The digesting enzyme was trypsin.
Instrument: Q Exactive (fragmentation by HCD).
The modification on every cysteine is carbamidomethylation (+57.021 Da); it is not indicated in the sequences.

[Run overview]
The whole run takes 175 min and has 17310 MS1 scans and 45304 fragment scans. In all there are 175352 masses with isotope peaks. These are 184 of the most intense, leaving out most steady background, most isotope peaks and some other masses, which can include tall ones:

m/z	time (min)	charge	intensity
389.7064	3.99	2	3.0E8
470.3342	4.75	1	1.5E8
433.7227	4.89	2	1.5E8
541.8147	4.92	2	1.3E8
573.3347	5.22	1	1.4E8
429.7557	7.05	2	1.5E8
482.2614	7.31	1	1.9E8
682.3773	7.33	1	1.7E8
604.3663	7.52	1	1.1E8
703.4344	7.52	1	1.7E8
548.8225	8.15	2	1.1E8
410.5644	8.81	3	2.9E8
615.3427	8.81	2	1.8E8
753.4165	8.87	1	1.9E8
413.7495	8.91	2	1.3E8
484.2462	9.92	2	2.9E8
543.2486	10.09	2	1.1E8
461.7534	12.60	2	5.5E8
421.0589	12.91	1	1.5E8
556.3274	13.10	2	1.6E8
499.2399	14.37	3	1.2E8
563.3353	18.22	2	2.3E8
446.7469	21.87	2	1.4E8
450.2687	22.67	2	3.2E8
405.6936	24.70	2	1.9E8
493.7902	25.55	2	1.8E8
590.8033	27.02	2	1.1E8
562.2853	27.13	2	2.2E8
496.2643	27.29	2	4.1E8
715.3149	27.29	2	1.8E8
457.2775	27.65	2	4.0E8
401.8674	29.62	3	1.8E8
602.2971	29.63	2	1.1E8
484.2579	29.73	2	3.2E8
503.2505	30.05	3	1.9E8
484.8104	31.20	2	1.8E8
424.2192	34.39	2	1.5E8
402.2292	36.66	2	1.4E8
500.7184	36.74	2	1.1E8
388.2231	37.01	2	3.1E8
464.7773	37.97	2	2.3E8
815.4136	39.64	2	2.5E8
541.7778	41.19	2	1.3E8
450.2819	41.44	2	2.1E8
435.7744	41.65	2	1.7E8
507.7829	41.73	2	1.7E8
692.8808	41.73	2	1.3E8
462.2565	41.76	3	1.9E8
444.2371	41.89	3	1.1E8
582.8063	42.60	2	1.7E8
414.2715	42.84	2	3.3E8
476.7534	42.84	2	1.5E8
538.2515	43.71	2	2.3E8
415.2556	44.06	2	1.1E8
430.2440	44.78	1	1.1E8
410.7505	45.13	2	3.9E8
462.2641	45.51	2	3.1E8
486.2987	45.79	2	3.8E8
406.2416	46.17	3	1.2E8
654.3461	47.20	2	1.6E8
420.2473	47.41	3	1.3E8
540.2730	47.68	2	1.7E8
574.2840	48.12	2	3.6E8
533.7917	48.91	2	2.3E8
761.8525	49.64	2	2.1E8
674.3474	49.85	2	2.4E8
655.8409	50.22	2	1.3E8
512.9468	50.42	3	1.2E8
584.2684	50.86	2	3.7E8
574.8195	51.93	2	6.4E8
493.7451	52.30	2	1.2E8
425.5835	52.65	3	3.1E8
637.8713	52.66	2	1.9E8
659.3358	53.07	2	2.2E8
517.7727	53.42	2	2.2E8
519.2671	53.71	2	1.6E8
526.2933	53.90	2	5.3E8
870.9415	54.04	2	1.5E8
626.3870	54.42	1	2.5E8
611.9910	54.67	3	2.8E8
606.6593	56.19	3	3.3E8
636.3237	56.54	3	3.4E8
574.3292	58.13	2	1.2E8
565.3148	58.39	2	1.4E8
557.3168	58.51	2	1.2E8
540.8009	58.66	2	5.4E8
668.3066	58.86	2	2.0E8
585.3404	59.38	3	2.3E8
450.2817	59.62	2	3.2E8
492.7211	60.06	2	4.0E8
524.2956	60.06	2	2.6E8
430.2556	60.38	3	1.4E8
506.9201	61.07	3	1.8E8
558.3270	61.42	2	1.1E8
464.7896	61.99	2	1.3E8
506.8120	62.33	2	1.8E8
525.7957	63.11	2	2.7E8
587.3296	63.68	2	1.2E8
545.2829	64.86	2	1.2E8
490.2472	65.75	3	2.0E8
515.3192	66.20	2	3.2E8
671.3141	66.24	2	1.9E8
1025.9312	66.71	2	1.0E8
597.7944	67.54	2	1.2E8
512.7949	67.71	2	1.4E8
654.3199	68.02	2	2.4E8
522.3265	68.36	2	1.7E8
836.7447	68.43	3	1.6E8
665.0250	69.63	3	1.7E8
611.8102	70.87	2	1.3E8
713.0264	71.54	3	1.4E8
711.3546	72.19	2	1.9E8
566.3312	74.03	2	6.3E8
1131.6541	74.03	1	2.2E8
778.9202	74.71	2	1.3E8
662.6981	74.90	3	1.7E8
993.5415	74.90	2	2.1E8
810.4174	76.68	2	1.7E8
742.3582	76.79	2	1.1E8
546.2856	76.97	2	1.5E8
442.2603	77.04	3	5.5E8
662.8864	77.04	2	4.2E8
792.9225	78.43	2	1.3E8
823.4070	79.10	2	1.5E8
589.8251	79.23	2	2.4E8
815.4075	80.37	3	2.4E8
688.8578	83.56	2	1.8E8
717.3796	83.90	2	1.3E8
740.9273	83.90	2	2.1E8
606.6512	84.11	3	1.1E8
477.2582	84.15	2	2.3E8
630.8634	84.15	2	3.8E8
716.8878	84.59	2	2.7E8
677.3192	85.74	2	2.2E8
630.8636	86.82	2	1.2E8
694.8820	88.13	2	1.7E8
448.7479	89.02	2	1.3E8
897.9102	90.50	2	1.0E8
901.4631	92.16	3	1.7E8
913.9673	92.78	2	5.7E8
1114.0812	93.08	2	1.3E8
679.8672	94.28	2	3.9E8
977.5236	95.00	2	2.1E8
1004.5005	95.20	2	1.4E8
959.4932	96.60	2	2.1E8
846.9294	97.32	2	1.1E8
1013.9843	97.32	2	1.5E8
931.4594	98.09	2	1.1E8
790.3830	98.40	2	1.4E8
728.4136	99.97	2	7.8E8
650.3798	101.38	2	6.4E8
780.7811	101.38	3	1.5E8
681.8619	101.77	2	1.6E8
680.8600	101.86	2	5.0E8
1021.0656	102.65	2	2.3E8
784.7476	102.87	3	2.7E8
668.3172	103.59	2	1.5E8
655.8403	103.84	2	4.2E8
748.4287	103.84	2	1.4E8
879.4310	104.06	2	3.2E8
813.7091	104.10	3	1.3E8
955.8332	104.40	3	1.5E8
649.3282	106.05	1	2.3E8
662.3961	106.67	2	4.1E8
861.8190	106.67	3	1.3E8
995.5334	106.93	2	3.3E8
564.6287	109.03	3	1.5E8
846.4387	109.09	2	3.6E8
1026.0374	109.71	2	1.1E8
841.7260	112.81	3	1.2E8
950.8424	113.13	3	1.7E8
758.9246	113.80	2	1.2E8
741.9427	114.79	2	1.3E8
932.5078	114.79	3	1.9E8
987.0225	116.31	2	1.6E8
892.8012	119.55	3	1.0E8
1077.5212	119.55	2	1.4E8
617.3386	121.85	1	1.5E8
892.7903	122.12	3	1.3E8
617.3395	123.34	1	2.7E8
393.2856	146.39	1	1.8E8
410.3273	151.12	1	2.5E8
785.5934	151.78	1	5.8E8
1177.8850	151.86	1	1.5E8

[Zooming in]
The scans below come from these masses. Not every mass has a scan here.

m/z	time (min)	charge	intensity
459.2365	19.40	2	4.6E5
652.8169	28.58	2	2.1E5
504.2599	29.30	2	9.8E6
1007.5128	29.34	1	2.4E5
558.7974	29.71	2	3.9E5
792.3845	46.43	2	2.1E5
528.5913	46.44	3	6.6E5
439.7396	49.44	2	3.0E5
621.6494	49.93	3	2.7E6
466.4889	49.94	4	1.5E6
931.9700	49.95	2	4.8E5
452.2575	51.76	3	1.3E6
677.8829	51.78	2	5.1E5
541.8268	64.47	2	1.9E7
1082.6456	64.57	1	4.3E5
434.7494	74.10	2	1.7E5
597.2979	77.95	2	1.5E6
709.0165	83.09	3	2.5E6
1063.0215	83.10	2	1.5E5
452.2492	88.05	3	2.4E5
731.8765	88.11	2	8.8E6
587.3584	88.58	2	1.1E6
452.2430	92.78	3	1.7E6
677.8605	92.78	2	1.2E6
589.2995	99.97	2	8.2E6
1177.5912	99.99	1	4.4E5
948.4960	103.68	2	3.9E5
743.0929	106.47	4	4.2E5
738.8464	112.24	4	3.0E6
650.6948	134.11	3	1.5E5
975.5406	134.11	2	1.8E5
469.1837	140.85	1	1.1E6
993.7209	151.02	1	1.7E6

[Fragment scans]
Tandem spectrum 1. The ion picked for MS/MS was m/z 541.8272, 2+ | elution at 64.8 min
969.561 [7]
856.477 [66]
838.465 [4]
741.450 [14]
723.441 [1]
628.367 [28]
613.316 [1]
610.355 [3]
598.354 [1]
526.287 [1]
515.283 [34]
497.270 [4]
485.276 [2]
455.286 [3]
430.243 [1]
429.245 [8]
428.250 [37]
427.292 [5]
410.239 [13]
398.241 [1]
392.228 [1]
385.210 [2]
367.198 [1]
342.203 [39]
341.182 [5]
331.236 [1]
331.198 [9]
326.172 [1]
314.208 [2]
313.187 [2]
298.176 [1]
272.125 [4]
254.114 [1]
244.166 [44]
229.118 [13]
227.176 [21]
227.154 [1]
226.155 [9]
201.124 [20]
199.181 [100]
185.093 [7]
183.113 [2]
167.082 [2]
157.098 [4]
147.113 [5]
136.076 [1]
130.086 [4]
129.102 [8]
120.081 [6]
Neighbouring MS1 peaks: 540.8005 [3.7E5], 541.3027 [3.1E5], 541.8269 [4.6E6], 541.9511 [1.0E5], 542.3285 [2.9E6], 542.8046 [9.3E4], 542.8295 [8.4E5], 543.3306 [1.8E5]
Peptide candidates:
1. LIDIISPSPK 0.99
Ions assigned:
y1-H2O: 129.102
y1-NH3: 130.086
y1: 147.113
internal SP-CO: 157.098
internal SP-H2O: 167.082
internal IS-H2O: 183.113
internal SP: 185.093
a2: 199.181
internal IS: 201.124
y2-H2O: 226.155
b2: 227.176
internal ID: 229.118
y2: 244.166
internal SPS-H2O: 254.114
internal SPS: 272.125
internal ISP: 298.176
y3-H2O: 313.187
a3: 314.208
y3: 331.198
b3: 342.203
internal ISPS: 385.210
y4-H2O: 410.239
a4: 427.292
y4: 428.250
b4: 455.286
y5-H2O: 497.270
y5: 515.283
y6-H2O: 610.355
y6: 628.367
y7-H2O: 723.441
y7: 741.450
y8-H2O: 838.465
y8: 856.477
y9: 969.561

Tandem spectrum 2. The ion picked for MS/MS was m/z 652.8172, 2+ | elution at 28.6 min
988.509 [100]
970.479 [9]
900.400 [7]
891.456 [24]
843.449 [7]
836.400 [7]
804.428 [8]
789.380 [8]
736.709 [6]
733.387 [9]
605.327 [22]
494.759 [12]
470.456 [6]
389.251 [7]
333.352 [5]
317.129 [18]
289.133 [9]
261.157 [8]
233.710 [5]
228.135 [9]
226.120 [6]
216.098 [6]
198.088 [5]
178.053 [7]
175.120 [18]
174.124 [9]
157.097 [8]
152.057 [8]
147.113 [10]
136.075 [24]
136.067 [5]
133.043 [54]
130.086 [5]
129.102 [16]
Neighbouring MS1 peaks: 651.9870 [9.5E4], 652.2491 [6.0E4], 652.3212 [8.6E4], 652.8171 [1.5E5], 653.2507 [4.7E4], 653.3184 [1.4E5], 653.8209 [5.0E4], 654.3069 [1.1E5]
Peptide candidates:
1. VGCPSAQSETLR 0.99
Ions assigned:
a2: 129.102
immonium C(cam): 133.043
b2: 157.097
y1: 175.120
internal QS-H2O: 198.088
internal QS: 216.098
a3: 289.133
b3: 317.129
y3: 389.251
y9^2+: 494.759
y5: 605.327
y6: 733.387
y7: 804.428
y8: 891.456
y9: 988.509

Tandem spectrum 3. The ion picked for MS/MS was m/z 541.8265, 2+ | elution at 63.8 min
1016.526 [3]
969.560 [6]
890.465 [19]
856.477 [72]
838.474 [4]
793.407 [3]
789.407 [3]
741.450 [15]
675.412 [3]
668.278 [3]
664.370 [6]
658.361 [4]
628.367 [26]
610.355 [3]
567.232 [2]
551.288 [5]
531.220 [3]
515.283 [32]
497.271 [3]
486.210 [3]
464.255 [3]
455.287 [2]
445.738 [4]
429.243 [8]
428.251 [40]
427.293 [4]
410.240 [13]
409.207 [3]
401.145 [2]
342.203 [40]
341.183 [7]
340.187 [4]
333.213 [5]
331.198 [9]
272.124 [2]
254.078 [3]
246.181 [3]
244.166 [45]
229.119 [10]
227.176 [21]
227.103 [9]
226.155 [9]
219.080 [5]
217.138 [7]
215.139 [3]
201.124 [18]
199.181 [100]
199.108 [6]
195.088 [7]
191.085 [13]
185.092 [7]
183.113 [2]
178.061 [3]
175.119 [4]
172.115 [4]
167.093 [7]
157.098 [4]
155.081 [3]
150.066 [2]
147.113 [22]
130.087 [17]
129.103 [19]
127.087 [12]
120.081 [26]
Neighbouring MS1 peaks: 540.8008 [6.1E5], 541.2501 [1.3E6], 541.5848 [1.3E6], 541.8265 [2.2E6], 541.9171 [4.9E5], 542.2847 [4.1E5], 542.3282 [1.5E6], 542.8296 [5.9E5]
Same precursor as scan 1. The peaks in common include that scan's y2, y3, y4, y5, y6, y7, y8 and y9.
Peptide candidates:
1. LIDIISPSPK 0.99
Ions assigned:
y1-H2O: 129.103
y1-NH3: 130.087
y1: 147.113
internal SP-CO: 157.098
internal IS-H2O: 183.113
internal SP: 185.092
a2: 199.181
internal IS: 201.124
y2-H2O: 226.155
b2: 227.176
internal ID: 229.119
y2: 244.166
internal SPS: 272.124
y3: 331.198
b3: 342.203
y4-H2O: 410.240
a4: 427.293
y4: 428.251
b4: 455.287
y5-H2O: 497.271
y5: 515.283
y6-H2O: 610.355
y6: 628.367
y7: 741.450
y8-H2O: 838.474
y8: 856.477
y9: 969.560

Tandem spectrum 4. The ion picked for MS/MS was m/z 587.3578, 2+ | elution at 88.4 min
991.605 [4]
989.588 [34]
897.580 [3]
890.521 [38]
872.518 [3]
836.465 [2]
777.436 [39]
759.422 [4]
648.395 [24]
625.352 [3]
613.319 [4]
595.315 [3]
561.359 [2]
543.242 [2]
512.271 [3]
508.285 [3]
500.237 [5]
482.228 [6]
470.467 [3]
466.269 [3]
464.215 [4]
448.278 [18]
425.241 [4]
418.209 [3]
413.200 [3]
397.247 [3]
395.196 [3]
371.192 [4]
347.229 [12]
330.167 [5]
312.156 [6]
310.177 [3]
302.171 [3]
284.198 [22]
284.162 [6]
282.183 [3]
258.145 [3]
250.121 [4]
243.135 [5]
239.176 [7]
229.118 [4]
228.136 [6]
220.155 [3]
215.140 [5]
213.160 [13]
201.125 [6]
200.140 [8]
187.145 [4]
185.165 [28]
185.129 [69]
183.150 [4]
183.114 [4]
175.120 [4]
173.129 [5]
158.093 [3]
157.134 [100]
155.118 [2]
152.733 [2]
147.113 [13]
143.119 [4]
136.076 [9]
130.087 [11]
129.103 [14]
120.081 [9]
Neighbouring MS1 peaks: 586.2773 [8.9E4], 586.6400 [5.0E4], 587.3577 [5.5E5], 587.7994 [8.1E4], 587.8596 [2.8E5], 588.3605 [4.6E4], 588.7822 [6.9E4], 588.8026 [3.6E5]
Peptide candidates:
1. AIVLESLTSIK 0.99
Ions assigned:
y1-H2O: 129.103
y1-NH3: 130.087
y1: 147.113
a2: 157.134
internal SL-CO: 173.129
internal SL-H2O: 183.114
b2: 185.129
internal IV-CO: 185.165
internal LT-CO: 187.145
internal SL: 201.125
internal IV: 213.160
internal LT: 215.140
internal LE: 243.135
internal SLT-H2O: 284.162
b3: 284.198
internal SLT: 302.171
internal LES-H2O: 312.156
internal LES: 330.167
y3: 347.229
y4: 448.278
y5: 561.359
y6: 648.395
y7-H2O: 759.422
y7: 777.436
y8-H2O: 872.518
y8: 890.521
y9: 989.588

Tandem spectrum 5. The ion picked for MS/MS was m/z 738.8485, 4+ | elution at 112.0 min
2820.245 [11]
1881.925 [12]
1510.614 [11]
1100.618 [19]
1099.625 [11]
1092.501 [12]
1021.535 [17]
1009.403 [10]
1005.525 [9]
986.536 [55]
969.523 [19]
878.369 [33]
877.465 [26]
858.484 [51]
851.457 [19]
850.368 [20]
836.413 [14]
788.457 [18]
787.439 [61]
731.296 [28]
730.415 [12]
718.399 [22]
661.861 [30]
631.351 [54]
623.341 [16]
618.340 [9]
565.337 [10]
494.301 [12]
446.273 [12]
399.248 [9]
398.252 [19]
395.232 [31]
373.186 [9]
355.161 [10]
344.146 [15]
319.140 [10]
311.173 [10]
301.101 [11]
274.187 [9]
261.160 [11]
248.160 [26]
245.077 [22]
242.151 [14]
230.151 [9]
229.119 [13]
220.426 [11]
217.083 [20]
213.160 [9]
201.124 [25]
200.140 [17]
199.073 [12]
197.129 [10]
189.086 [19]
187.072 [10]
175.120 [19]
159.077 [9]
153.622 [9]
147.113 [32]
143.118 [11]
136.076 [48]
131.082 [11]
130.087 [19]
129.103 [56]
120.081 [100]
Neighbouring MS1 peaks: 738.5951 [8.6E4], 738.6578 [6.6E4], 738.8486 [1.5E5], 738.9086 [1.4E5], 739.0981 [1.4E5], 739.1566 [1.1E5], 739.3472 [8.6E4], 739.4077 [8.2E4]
Peptide candidates:
1. DTERDNFMTAEEAKEYGLIDEVFTK as its M+1 isotope 0.90
Ions assigned:
immonium F: 120.081
y1-H2O: 129.103
y1-NH3: 130.087
immonium Y: 136.076
y1: 147.113
a2: 189.086
b2-H2O: 199.073
b2: 217.083
y2-H2O: 230.151
y2: 248.160
internal DEV: 344.146
y3: 395.232
y4: 494.301
y5: 623.341
b6: 731.296
a7: 850.368
y7: 851.457
b7: 878.369
b8: 1009.403
b13: 1510.614

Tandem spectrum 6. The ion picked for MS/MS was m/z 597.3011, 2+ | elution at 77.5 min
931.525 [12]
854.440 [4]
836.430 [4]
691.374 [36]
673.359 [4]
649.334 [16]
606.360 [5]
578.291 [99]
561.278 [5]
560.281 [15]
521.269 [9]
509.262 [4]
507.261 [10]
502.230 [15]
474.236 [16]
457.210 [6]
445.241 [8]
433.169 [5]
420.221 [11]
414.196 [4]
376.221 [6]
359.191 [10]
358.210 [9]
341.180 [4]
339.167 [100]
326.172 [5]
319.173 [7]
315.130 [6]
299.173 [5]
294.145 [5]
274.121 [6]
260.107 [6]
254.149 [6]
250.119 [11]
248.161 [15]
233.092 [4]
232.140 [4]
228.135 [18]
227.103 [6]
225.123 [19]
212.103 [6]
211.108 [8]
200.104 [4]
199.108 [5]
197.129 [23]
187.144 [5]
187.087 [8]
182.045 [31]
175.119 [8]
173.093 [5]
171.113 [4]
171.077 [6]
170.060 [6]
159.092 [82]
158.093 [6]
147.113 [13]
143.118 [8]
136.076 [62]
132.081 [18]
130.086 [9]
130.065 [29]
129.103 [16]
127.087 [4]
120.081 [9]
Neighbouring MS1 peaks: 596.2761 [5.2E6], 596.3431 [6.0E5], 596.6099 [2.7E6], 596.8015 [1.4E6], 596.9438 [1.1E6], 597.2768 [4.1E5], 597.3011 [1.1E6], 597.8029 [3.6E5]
Peptide candidates:
1. DM(+15.99)PEVAQFLK 0.90
Ions assigned:
immonium F: 120.081
y1-H2O: 129.103
y1-NH3: 130.086
y1: 147.113
y5: 606.360
y8: 931.525

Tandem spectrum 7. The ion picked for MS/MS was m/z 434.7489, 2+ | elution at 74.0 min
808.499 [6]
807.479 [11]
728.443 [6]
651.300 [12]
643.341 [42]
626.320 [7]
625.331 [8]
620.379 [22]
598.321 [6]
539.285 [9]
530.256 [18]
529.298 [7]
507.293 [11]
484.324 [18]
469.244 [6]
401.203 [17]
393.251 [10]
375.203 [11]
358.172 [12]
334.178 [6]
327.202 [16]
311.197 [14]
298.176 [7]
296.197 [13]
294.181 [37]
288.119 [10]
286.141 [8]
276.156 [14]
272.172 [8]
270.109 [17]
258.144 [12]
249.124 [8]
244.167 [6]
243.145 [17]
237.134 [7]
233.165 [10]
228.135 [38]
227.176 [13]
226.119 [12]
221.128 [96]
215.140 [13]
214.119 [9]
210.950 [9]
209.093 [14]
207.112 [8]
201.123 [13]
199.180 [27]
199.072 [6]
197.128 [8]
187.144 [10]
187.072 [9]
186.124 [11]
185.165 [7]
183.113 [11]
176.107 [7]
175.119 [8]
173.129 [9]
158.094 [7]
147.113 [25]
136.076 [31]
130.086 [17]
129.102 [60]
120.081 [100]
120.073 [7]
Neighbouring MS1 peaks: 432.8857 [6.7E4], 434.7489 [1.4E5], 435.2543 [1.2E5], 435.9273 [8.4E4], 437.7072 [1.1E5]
Peptide candidates:
1. TFINVFK 0.85
Ions assigned:
immonium F: 120.081
y1-H2O: 129.102
y1-NH3: 130.086
y1: 147.113
a2: 221.128
b2: 249.124
y2: 294.181
internal INV: 327.202
internal FIN: 375.203
y3: 393.251
y4: 507.293
y5: 620.379

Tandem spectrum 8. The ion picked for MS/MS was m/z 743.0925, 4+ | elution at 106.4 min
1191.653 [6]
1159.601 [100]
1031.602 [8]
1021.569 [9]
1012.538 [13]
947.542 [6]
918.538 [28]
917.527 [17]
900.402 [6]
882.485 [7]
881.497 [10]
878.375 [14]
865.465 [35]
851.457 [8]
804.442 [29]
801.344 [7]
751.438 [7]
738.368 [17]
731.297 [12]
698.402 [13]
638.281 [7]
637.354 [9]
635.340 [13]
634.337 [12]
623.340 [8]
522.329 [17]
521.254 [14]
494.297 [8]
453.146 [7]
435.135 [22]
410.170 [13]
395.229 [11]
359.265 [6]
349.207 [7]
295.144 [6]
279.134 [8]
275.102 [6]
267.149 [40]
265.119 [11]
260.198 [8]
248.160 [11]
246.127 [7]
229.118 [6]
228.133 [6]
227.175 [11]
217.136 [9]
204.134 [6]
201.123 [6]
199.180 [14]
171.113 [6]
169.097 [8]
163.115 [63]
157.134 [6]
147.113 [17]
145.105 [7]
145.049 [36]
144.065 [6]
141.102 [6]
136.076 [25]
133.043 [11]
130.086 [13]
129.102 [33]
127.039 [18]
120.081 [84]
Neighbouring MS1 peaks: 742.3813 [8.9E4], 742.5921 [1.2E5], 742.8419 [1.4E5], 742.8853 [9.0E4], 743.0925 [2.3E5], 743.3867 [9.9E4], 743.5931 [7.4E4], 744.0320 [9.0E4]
Peptide candidates:
1. DTERDNFM(+15.99)TAEEAKEYGLIDEVFTK as its M+2 isotope 0.90
Ions assigned:
immonium F: 120.081
y1-H2O: 129.102
y1-NH3: 130.086
immonium Y: 136.076
y1: 147.113
y2: 248.160
y3: 395.229
y4: 494.297
y5: 623.340
b6: 731.297
y6: 738.368
y7: 851.457
b7: 878.375
y9: 1021.569

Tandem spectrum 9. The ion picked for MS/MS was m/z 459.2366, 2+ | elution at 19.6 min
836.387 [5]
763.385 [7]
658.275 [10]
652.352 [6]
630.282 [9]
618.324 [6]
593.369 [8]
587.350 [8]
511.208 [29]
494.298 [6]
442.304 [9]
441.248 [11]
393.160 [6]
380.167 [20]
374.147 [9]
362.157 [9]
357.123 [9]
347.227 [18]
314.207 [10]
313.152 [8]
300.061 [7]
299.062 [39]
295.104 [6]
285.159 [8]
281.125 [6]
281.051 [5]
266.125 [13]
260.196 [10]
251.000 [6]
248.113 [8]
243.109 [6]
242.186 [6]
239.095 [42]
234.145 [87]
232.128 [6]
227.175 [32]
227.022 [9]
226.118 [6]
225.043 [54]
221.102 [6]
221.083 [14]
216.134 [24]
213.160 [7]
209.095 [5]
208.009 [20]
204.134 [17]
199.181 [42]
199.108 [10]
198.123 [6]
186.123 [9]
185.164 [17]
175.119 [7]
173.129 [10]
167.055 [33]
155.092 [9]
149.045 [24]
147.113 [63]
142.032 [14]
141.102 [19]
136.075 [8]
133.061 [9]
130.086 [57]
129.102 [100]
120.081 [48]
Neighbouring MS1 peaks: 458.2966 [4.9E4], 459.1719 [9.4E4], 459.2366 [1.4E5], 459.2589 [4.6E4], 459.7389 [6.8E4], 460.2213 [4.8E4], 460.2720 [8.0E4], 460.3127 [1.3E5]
Peptide candidates:
1. HQNMFLK 0.95
Ions assigned:
immonium F: 120.081
y1-H2O: 129.102
y1-NH3: 130.086
y1: 147.113
y2-H2O: 242.186
b2-H2O: 248.113
y2: 260.196
b2: 266.125
b3-H2O: 362.157
internal QNM: 374.147
b3: 380.167
internal NMF: 393.160
b4: 511.208
a5: 630.282
y5: 652.352
b5: 658.275
y6-NH3: 763.385

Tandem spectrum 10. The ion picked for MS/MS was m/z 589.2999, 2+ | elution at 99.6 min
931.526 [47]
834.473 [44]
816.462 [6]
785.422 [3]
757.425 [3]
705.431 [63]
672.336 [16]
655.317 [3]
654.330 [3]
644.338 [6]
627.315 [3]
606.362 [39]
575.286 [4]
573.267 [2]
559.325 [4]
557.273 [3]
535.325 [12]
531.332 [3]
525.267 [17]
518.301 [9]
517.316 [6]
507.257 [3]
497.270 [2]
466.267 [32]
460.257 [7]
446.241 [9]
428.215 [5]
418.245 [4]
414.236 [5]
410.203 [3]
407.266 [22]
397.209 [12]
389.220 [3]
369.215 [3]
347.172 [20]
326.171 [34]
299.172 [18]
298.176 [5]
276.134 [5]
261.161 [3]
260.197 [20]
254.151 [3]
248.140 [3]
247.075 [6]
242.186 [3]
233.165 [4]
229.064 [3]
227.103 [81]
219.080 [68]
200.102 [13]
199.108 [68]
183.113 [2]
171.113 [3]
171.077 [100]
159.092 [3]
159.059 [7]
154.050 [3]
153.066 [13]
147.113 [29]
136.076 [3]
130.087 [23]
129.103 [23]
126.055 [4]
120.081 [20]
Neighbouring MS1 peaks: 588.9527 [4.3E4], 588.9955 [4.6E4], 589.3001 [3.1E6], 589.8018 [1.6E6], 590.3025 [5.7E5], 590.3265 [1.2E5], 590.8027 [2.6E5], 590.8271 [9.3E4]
Against scan 6, this peptide measures about 16.00 Da lighter. Recurring here: scan 6's y1, y5 and y8.
Peptide candidates:
1. DMPEVAQFLK 0.99
Ions assigned:
immonium F: 120.081
y1-H2O: 129.103
y1-NH3: 130.087
y1: 147.113
internal VA: 171.113
internal PE-CO: 199.108
internal AQ: 200.102
a2: 219.080
internal PE: 227.103
b2-H2O: 229.064
internal FL-CO: 233.165
y2-H2O: 242.186
b2: 247.075
internal QF-CO: 248.140
y2: 260.197
internal FL: 261.161
internal QF: 276.134
internal VAQ: 299.172
internal PEV: 326.171
internal AQF: 347.172
internal QFL: 389.220
internal PEVA: 397.209
y3: 407.266
internal EVAQ: 428.215
internal VAQF: 446.241
internal AQFL: 460.257
y8^2+: 466.267
y4-H2O: 517.316
y4-NH3: 518.301
internal PEVAQ: 525.267
y4: 535.325
y5: 606.362
internal PEVAQF: 672.336
y6: 705.431
y7-H2O: 816.462
y7: 834.473
y8: 931.526

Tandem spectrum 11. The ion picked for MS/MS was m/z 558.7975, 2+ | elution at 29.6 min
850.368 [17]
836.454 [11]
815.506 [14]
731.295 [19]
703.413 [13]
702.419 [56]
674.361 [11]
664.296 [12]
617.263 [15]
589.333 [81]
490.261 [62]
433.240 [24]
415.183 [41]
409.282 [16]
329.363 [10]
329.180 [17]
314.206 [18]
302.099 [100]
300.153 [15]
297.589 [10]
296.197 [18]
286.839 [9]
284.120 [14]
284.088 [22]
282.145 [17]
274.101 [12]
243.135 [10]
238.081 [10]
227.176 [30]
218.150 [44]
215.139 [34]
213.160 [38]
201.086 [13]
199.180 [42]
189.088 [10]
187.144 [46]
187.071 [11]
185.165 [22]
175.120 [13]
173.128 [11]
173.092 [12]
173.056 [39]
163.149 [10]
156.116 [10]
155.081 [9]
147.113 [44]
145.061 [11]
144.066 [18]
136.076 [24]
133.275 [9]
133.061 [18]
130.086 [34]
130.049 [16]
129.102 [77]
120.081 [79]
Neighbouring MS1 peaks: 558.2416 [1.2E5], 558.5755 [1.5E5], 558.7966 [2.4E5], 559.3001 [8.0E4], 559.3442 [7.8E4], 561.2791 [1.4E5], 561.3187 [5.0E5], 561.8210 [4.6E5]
Peptide candidates:
1. DGEIIVGSQAK 0.99
Ions assigned:
y1-H2O: 129.102
y1-NH3: 130.086
a2: 145.061
y1: 147.113
b2: 173.056
internal IV-CO: 185.165
internal GE: 187.071
internal II-CO: 199.180
internal IV: 213.160
internal EI-CO: 215.139
y2: 218.150
internal II: 227.176
internal EI: 243.135
a3: 274.101
internal GEI-H2O: 282.145
b3-H2O: 284.088
internal GEI: 300.153
b3: 302.099
y3-NH3: 329.180
b4: 415.183
y4: 433.240
y5: 490.261
y6: 589.333
y7: 702.419
y8: 815.506

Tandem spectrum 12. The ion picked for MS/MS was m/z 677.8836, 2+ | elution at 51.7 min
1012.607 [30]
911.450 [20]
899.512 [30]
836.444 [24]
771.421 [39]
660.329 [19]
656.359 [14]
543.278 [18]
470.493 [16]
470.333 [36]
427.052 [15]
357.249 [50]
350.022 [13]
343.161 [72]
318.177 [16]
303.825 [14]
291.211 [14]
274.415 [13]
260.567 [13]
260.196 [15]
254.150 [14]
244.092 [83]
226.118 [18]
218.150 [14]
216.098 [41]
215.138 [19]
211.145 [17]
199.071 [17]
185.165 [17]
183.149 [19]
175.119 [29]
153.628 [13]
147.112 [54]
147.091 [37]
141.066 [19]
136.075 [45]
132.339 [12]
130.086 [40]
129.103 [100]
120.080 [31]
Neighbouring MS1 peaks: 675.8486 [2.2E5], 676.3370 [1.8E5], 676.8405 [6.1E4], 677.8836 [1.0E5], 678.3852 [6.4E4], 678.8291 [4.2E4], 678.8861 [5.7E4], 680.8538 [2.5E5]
Peptide candidates:
1. NEVLKGEDLPIK 0.99
Ions assigned:
y1-H2O: 129.103
y1-NH3: 130.086
y1: 147.112
internal LP-CO: 183.149
internal LP: 211.145
a2: 216.098
b2: 244.092
y2: 260.196
b3: 343.161
y3: 357.249
y4: 470.333
y7: 771.421
y8: 899.512
y9: 1012.607

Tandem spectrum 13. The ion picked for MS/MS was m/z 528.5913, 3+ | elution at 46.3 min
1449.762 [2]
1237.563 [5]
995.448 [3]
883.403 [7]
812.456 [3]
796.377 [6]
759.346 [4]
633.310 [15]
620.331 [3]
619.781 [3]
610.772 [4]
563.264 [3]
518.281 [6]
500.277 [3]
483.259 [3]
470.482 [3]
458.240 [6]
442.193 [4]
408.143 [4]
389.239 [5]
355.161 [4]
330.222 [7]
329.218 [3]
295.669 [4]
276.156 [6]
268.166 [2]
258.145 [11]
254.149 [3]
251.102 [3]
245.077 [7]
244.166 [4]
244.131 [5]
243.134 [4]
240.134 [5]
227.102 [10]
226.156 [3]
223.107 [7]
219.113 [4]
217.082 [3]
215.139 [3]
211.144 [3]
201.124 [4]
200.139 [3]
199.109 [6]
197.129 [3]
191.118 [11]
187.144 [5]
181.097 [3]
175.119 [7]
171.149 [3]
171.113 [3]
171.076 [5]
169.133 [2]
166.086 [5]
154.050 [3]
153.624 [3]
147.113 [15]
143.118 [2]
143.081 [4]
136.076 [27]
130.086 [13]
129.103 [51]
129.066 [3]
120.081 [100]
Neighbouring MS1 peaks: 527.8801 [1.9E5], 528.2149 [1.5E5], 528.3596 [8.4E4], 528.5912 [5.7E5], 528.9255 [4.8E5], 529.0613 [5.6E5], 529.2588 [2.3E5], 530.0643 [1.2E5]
Peptide candidates:
1. FAKPEQSYDELEK 0.99
Ions assigned:
immonium F: 120.081
y1-H2O: 129.103
y1-NH3: 130.086
immonium Y: 136.076
y1: 147.113
a2: 191.118
internal PE-CO: 199.109
internal AK: 200.139
internal EL-CO: 215.139
internal DE-CO: 217.082
b2: 219.113
internal SY-CO: 223.107
internal KP: 226.156
internal PE: 227.102
internal EL: 243.134
internal DE: 245.077
internal SY: 251.102
y2-H2O: 258.145
y2: 276.156
internal PEQ: 355.161
y3: 389.239
internal YDE: 408.143
internal PEQS: 442.193
internal KPEQ: 483.259
y4-H2O: 500.277
y4: 518.281
y10-NH3^2+: 610.772
y5: 633.310
y6: 796.377
y7: 883.403
y10: 1237.563

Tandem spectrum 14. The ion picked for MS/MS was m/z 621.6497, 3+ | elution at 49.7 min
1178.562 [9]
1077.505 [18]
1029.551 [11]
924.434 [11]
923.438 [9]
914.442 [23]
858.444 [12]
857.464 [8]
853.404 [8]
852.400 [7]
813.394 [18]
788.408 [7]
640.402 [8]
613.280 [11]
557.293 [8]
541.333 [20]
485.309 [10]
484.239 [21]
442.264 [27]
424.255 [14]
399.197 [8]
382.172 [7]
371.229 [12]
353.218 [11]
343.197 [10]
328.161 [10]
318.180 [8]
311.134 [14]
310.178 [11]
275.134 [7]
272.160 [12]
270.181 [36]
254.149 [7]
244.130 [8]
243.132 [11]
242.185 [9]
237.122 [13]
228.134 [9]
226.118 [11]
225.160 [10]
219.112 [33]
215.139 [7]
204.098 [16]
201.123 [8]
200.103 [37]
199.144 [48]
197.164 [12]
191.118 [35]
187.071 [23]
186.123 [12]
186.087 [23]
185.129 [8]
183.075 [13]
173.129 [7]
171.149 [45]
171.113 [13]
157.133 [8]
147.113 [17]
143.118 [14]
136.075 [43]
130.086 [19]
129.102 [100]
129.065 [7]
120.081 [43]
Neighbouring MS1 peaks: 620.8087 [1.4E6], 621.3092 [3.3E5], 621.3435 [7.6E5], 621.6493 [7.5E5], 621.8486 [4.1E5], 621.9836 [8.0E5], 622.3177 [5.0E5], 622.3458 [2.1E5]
Peptide candidates:
1. KLEADKTYTSLESSYK 0.99
Ions assigned:
y1-H2O: 129.102
y1-NH3: 130.086
immonium Y: 136.075
y1: 147.113
b2-NH3: 225.160
b2: 242.185
y2: 310.178
b6^2+: 343.197
b3-H2O: 353.218
b3: 371.229
b4-H2O: 424.255
b4: 442.264
y4: 484.239
b5: 557.293
y5: 613.280
y7: 813.394
y8: 914.442
y9: 1077.505
y10: 1178.562
Likely interfering peptide: VVAVTAVQAQAQG (2+, m/z 621.34): b2 199.144, y2 204.098, b3 270.181, y3 275.134, b6 541.333, b7 640.402

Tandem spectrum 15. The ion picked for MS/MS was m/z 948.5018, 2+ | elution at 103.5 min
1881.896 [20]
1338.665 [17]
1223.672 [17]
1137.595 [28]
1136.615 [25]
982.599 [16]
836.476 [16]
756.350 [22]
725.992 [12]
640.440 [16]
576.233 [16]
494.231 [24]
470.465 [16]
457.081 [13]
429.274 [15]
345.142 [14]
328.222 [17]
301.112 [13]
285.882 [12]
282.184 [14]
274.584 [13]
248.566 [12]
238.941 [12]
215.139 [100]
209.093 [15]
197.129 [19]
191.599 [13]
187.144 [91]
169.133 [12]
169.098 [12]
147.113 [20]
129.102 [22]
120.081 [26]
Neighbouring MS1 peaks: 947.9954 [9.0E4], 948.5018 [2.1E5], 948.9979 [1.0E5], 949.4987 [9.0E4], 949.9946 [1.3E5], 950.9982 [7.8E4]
Peptide candidates: unassigned

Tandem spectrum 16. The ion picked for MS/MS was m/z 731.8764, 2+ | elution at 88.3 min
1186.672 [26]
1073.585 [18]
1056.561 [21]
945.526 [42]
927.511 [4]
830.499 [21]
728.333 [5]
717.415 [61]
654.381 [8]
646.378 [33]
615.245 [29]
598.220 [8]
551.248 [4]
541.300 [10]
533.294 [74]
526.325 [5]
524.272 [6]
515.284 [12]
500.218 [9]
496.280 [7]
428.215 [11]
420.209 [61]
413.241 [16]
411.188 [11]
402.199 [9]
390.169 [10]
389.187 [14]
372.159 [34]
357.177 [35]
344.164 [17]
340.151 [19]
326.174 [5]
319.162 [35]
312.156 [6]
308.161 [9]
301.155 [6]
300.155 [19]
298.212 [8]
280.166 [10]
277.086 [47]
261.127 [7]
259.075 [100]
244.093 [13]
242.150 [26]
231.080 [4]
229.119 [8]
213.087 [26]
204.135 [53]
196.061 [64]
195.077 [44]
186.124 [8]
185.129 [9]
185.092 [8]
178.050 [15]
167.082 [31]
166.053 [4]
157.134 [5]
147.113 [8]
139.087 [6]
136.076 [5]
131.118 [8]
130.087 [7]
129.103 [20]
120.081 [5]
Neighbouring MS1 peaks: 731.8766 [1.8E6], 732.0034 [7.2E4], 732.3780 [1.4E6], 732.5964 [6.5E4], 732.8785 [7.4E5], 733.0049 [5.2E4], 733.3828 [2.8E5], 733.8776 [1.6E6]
Peptide candidates:
1. EM(+15.99)LQDIAILTDGK 0.99
Ions assigned:
y1-H2O: 129.103
y1-NH3: 130.087
y1: 147.113
internal IA-CO: 157.134
internal IA: 185.129
y2-H2O: 186.124
y2: 204.135
b2-CH4SO: 213.087
internal DI: 229.119
internal LQ: 242.150
internal QD: 244.093
b2-H2O: 259.075
internal M(+15.99)L: 261.127
b2: 277.086
internal IAI: 298.212
internal DIA: 300.155
y3: 319.162
b3-CH4SO: 326.174
internal LQD: 357.177
b3-H2O: 372.159
internal M(+15.99)LQ: 389.187
b3: 390.169
y4-H2O: 402.199
internal DIAI: 413.241
y4: 420.209
internal QDIA: 428.215
b4-H2O: 500.218
y5-H2O: 515.284
y5: 533.294
b5-H2O: 615.245
y6: 646.378
y7: 717.415
b6-H2O: 728.333
y8: 830.499
y9-H2O: 927.511
y9: 945.526
y10-NH3: 1056.561
y10: 1073.585
y11: 1186.672

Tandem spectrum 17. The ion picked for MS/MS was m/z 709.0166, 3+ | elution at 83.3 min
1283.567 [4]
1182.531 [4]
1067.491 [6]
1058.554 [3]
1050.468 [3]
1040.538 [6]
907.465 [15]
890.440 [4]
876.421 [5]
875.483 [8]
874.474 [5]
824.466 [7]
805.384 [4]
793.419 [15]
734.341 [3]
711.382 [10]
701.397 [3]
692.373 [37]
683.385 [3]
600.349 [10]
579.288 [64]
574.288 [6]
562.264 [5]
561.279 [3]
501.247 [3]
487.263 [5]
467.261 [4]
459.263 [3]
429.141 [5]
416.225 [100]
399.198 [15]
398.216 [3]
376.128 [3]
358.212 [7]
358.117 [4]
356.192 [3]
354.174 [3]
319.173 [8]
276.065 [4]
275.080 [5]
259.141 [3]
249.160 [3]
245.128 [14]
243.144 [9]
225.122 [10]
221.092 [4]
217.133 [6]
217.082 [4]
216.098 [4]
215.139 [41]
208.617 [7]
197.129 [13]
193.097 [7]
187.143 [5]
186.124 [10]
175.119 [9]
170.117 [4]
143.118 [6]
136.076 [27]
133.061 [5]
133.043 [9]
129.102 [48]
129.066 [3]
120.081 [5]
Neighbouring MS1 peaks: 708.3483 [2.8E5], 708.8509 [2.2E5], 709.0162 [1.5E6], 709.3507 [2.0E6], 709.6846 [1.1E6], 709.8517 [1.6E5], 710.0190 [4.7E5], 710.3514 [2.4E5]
Peptide candidates:
1. ELGGKPFLTDCNTLYPGSR 0.99
Ions assigned:
immonium F: 120.081
immonium C(cam): 133.043
immonium Y: 136.076
y1: 175.119
internal GK: 186.124
y4^2+: 208.617
a2: 215.139
internal NT: 216.098
internal TD: 217.082
b2-H2O: 225.122
internal GGK: 243.144
y2-NH3: 245.128
internal CN: 275.080
internal DC: 276.065
y3: 319.173
b7-H2O^2+: 356.192
internal CNT-H2O: 358.117
internal PFL: 358.212
internal CNT: 376.128
y4-H2O: 398.216
y4-NH3: 399.198
y4: 416.225
internal PFLT: 459.263
b5-H2O: 467.261
y5-H2O: 561.279
y5-NH3: 562.264
internal PFLTD: 574.288
y5: 579.288
y6: 692.373
b7-H2O: 711.382
y7: 793.419
b8-H2O: 824.466
y15-NH3^2+: 876.421
y8-NH3: 890.440
y8: 907.465
b10-H2O: 1040.538
y9-NH3: 1050.468
b10: 1058.554
y9: 1067.491
y10: 1182.531
y11: 1283.567

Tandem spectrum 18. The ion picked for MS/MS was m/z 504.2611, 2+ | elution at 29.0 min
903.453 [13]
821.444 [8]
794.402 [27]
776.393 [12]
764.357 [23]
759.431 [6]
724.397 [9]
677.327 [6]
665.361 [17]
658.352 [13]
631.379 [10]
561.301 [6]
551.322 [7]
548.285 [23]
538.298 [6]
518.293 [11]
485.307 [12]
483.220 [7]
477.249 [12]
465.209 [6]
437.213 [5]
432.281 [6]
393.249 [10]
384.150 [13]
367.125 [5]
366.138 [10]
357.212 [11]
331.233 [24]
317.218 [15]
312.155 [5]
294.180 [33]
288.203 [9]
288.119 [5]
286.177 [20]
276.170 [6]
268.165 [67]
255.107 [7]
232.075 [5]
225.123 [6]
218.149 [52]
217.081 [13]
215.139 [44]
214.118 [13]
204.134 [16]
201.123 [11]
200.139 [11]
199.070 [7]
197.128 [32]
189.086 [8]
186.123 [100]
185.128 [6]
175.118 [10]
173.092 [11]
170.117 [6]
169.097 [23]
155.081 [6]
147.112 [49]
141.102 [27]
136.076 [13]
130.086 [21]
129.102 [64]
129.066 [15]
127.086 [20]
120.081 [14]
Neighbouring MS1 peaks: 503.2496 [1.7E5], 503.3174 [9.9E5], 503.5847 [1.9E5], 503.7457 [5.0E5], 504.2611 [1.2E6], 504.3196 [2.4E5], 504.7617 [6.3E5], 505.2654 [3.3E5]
Peptide candidates:
1. NVENGTVFK 0.99
Ions assigned:
immonium F: 120.081
y1-H2O: 129.102
y1-NH3: 130.086
y1: 147.112
a2: 186.123
b2: 214.118
y2-H2O: 276.170
y2: 294.180
y3: 393.249
y5: 551.322
y6: 665.361
y7-H2O: 776.393
y7: 794.402

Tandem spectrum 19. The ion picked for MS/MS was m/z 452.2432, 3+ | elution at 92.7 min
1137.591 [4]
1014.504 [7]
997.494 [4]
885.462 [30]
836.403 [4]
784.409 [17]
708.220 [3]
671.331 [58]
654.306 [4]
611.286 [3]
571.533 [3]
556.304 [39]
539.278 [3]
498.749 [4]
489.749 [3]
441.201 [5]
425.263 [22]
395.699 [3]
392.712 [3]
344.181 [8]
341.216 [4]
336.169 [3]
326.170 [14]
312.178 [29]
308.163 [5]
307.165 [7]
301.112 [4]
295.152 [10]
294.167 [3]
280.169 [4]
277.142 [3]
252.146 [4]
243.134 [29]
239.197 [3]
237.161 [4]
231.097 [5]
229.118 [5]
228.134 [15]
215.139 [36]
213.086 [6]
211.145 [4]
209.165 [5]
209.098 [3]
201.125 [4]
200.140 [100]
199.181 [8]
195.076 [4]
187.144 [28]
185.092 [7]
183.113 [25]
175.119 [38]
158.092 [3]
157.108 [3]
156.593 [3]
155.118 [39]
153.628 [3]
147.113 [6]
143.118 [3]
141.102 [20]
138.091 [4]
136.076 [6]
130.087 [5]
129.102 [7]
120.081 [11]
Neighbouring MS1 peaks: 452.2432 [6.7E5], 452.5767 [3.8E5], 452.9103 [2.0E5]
Peptide candidates:
1. NILETIN(+0.98)MIHR 0.99
Ions assigned:
y2^2+: 156.593
y1-H2O: 157.108
y1-NH3: 158.092
y1: 175.119
internal TI-CO: 187.144
a2: 200.140
internal IN(+0.98)-CO: 201.125
internal ET-H2O: 213.086
internal TI: 215.139
b2: 228.134
internal IN(+0.98): 229.118
internal ET: 231.097
internal LE: 243.134
y2-H2O: 294.167
y2-NH3: 295.152
y2: 312.178
internal LET-H2O: 326.170
y5^2+: 336.169
b3: 341.216
internal LET: 344.181
y6^2+: 392.712
y3: 425.263
y8-H2O^2+: 498.749
y4-NH3: 539.278
y4: 556.304
y5-NH3: 654.306
y5: 671.331
y6: 784.409
y7: 885.462
y8: 1014.504

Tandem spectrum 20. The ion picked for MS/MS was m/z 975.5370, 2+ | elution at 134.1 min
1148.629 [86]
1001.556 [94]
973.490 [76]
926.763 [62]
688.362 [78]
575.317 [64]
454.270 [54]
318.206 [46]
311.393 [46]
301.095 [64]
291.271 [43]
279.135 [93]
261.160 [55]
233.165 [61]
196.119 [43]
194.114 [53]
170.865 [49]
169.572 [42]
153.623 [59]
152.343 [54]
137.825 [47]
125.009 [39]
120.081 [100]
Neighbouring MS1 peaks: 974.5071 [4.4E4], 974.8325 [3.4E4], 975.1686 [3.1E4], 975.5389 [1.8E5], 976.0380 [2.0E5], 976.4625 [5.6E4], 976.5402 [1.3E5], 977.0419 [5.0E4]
Peptide candidates:
1. FINSLNLFSLLANVADAK 0.90
Ions assigned:
immonium F: 120.081
a2: 233.165
b2: 261.160
b5: 575.317
y7: 688.362
y10: 1001.556
y11: 1148.629

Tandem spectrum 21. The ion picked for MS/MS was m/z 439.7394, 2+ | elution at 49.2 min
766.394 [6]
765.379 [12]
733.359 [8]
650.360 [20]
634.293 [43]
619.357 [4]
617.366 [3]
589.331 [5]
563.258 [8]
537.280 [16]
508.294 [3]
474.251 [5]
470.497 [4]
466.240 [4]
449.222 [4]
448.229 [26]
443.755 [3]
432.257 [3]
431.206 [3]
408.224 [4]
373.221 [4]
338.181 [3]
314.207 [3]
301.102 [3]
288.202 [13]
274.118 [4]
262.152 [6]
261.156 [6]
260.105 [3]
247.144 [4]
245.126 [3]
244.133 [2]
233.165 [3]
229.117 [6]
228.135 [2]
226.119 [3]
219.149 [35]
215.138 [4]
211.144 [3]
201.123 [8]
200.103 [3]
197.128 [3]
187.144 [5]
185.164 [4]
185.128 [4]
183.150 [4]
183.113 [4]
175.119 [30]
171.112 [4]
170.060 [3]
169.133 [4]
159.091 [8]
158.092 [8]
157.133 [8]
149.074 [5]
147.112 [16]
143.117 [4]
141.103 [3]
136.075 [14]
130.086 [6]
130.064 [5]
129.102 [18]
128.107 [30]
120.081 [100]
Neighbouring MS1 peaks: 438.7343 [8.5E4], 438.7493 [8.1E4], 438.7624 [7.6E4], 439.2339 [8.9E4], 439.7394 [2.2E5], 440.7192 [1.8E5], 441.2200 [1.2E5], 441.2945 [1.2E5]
Peptide candidates:
1. IDLAQYR 0.99
Ions assigned:
immonium Y: 136.075
y1-NH3: 158.092
y1: 175.119
a2: 201.123
b2: 229.117
a3: 314.207
y2: 338.181
y3-H2O: 448.229
y3: 466.240
y4: 537.280
y5: 650.360
y6: 765.379

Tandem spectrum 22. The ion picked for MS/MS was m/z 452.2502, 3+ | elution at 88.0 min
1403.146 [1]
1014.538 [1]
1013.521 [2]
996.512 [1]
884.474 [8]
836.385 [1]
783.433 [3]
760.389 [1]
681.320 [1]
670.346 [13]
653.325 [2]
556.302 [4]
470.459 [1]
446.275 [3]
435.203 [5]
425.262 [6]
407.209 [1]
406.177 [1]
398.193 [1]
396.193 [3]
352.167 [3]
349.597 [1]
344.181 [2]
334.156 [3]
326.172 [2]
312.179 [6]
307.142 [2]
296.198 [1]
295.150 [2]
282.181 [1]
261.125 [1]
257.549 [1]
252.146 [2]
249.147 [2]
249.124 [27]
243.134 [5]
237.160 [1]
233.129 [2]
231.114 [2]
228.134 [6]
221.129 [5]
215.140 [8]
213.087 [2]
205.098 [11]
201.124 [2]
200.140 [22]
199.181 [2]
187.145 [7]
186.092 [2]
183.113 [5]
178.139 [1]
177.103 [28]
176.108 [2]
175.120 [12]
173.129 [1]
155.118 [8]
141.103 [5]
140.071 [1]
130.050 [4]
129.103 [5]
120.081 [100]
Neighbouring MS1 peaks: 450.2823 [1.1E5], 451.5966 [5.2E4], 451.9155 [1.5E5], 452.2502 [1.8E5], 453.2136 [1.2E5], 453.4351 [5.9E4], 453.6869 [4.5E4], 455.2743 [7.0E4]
Peptide candidates:
1. NILETINMIHR as its M+1 isotope 0.99
Ions assigned:
y1: 175.120
a2: 200.140
b2: 228.134
y2-NH3: 295.150
y2: 312.179
internal LET-H2O: 326.172
internal LET: 344.181
y3: 425.262
y4: 556.302
y5-NH3: 653.325
y5: 670.346
y6: 783.433
y7: 884.474
y8: 1013.521

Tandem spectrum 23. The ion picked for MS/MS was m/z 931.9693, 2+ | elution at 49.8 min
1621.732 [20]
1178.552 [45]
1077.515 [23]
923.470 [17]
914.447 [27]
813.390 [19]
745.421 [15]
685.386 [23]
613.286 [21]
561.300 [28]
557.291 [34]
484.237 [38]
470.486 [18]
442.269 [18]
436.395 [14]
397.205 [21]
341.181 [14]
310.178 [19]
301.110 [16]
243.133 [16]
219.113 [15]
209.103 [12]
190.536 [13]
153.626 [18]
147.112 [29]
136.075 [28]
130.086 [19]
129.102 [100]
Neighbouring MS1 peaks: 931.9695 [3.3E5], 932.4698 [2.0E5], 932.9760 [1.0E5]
The same neutral mass as scan 14, in a different charge state and at about the same time. Recurring here: scan 14's y1, y2, y4, y5, y7, y8, y9 and y10.
Peptide candidates:
1. KLEADKTYTSLESSYK 0.99
Ions assigned:
y1-H2O: 129.102
y1-NH3: 130.086
immonium Y: 136.075
y1: 147.112
internal LE: 243.133
y2: 310.178
y3: 397.205
b4: 442.269
y4: 484.237
b5: 557.291
y5: 613.286
b6: 685.386
y7: 813.390
y8: 914.447
prec-NH3^2+: 923.470
y9: 1077.515
y10: 1178.552
y14: 1621.732

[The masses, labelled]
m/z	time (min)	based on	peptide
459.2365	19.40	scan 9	HQNMFLK
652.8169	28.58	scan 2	VGCPSAQSETLR
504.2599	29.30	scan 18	NVENGTVFK
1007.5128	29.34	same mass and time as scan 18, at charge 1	NVENGTVFK
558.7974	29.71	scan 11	DGEIIVGSQAK
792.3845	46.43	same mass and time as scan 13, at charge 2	FAKPEQSYDELEK
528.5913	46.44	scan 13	FAKPEQSYDELEK
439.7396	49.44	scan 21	IDLAQYR
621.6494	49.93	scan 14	KLEADKTYTSLESSYK
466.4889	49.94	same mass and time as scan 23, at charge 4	KLEADKTYTSLESSYK
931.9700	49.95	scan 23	KLEADKTYTSLESSYK
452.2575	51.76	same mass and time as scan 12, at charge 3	NEVLKGEDLPIK
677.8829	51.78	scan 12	NEVLKGEDLPIK
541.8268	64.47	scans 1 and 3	LIDIISPSPK
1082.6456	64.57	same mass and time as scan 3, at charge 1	LIDIISPSPK
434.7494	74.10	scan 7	TFINVFK
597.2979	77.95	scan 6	DM(+15.99)PEVAQFLK
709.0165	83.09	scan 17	ELGGKPFLTDCNTLYPGSR
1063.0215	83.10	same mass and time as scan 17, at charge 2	ELGGKPFLTDCNTLYPGSR
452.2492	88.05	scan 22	NILETINMIHR as its M+1 isotope
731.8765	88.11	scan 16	EM(+15.99)LQDIAILTDGK
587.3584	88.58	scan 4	AIVLESLTSIK
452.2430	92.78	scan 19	NILETIN(+0.98)MIHR
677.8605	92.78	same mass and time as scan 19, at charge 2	NILETIN(+0.98)MIHR
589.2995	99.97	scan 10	DMPEVAQFLK
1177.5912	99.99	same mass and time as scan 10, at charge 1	DMPEVAQFLK
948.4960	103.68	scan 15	no label
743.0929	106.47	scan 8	DTERDNFM(+15.99)TAEEAKEYGLIDEVFTK as its M+2 isotope
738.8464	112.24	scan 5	DTERDNFMTAEEAKEYGLIDEVFTK as its M+1 isotope
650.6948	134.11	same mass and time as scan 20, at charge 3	FINSLNLFSLLANVADAK
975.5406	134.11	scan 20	FINSLNLFSLLANVADAK
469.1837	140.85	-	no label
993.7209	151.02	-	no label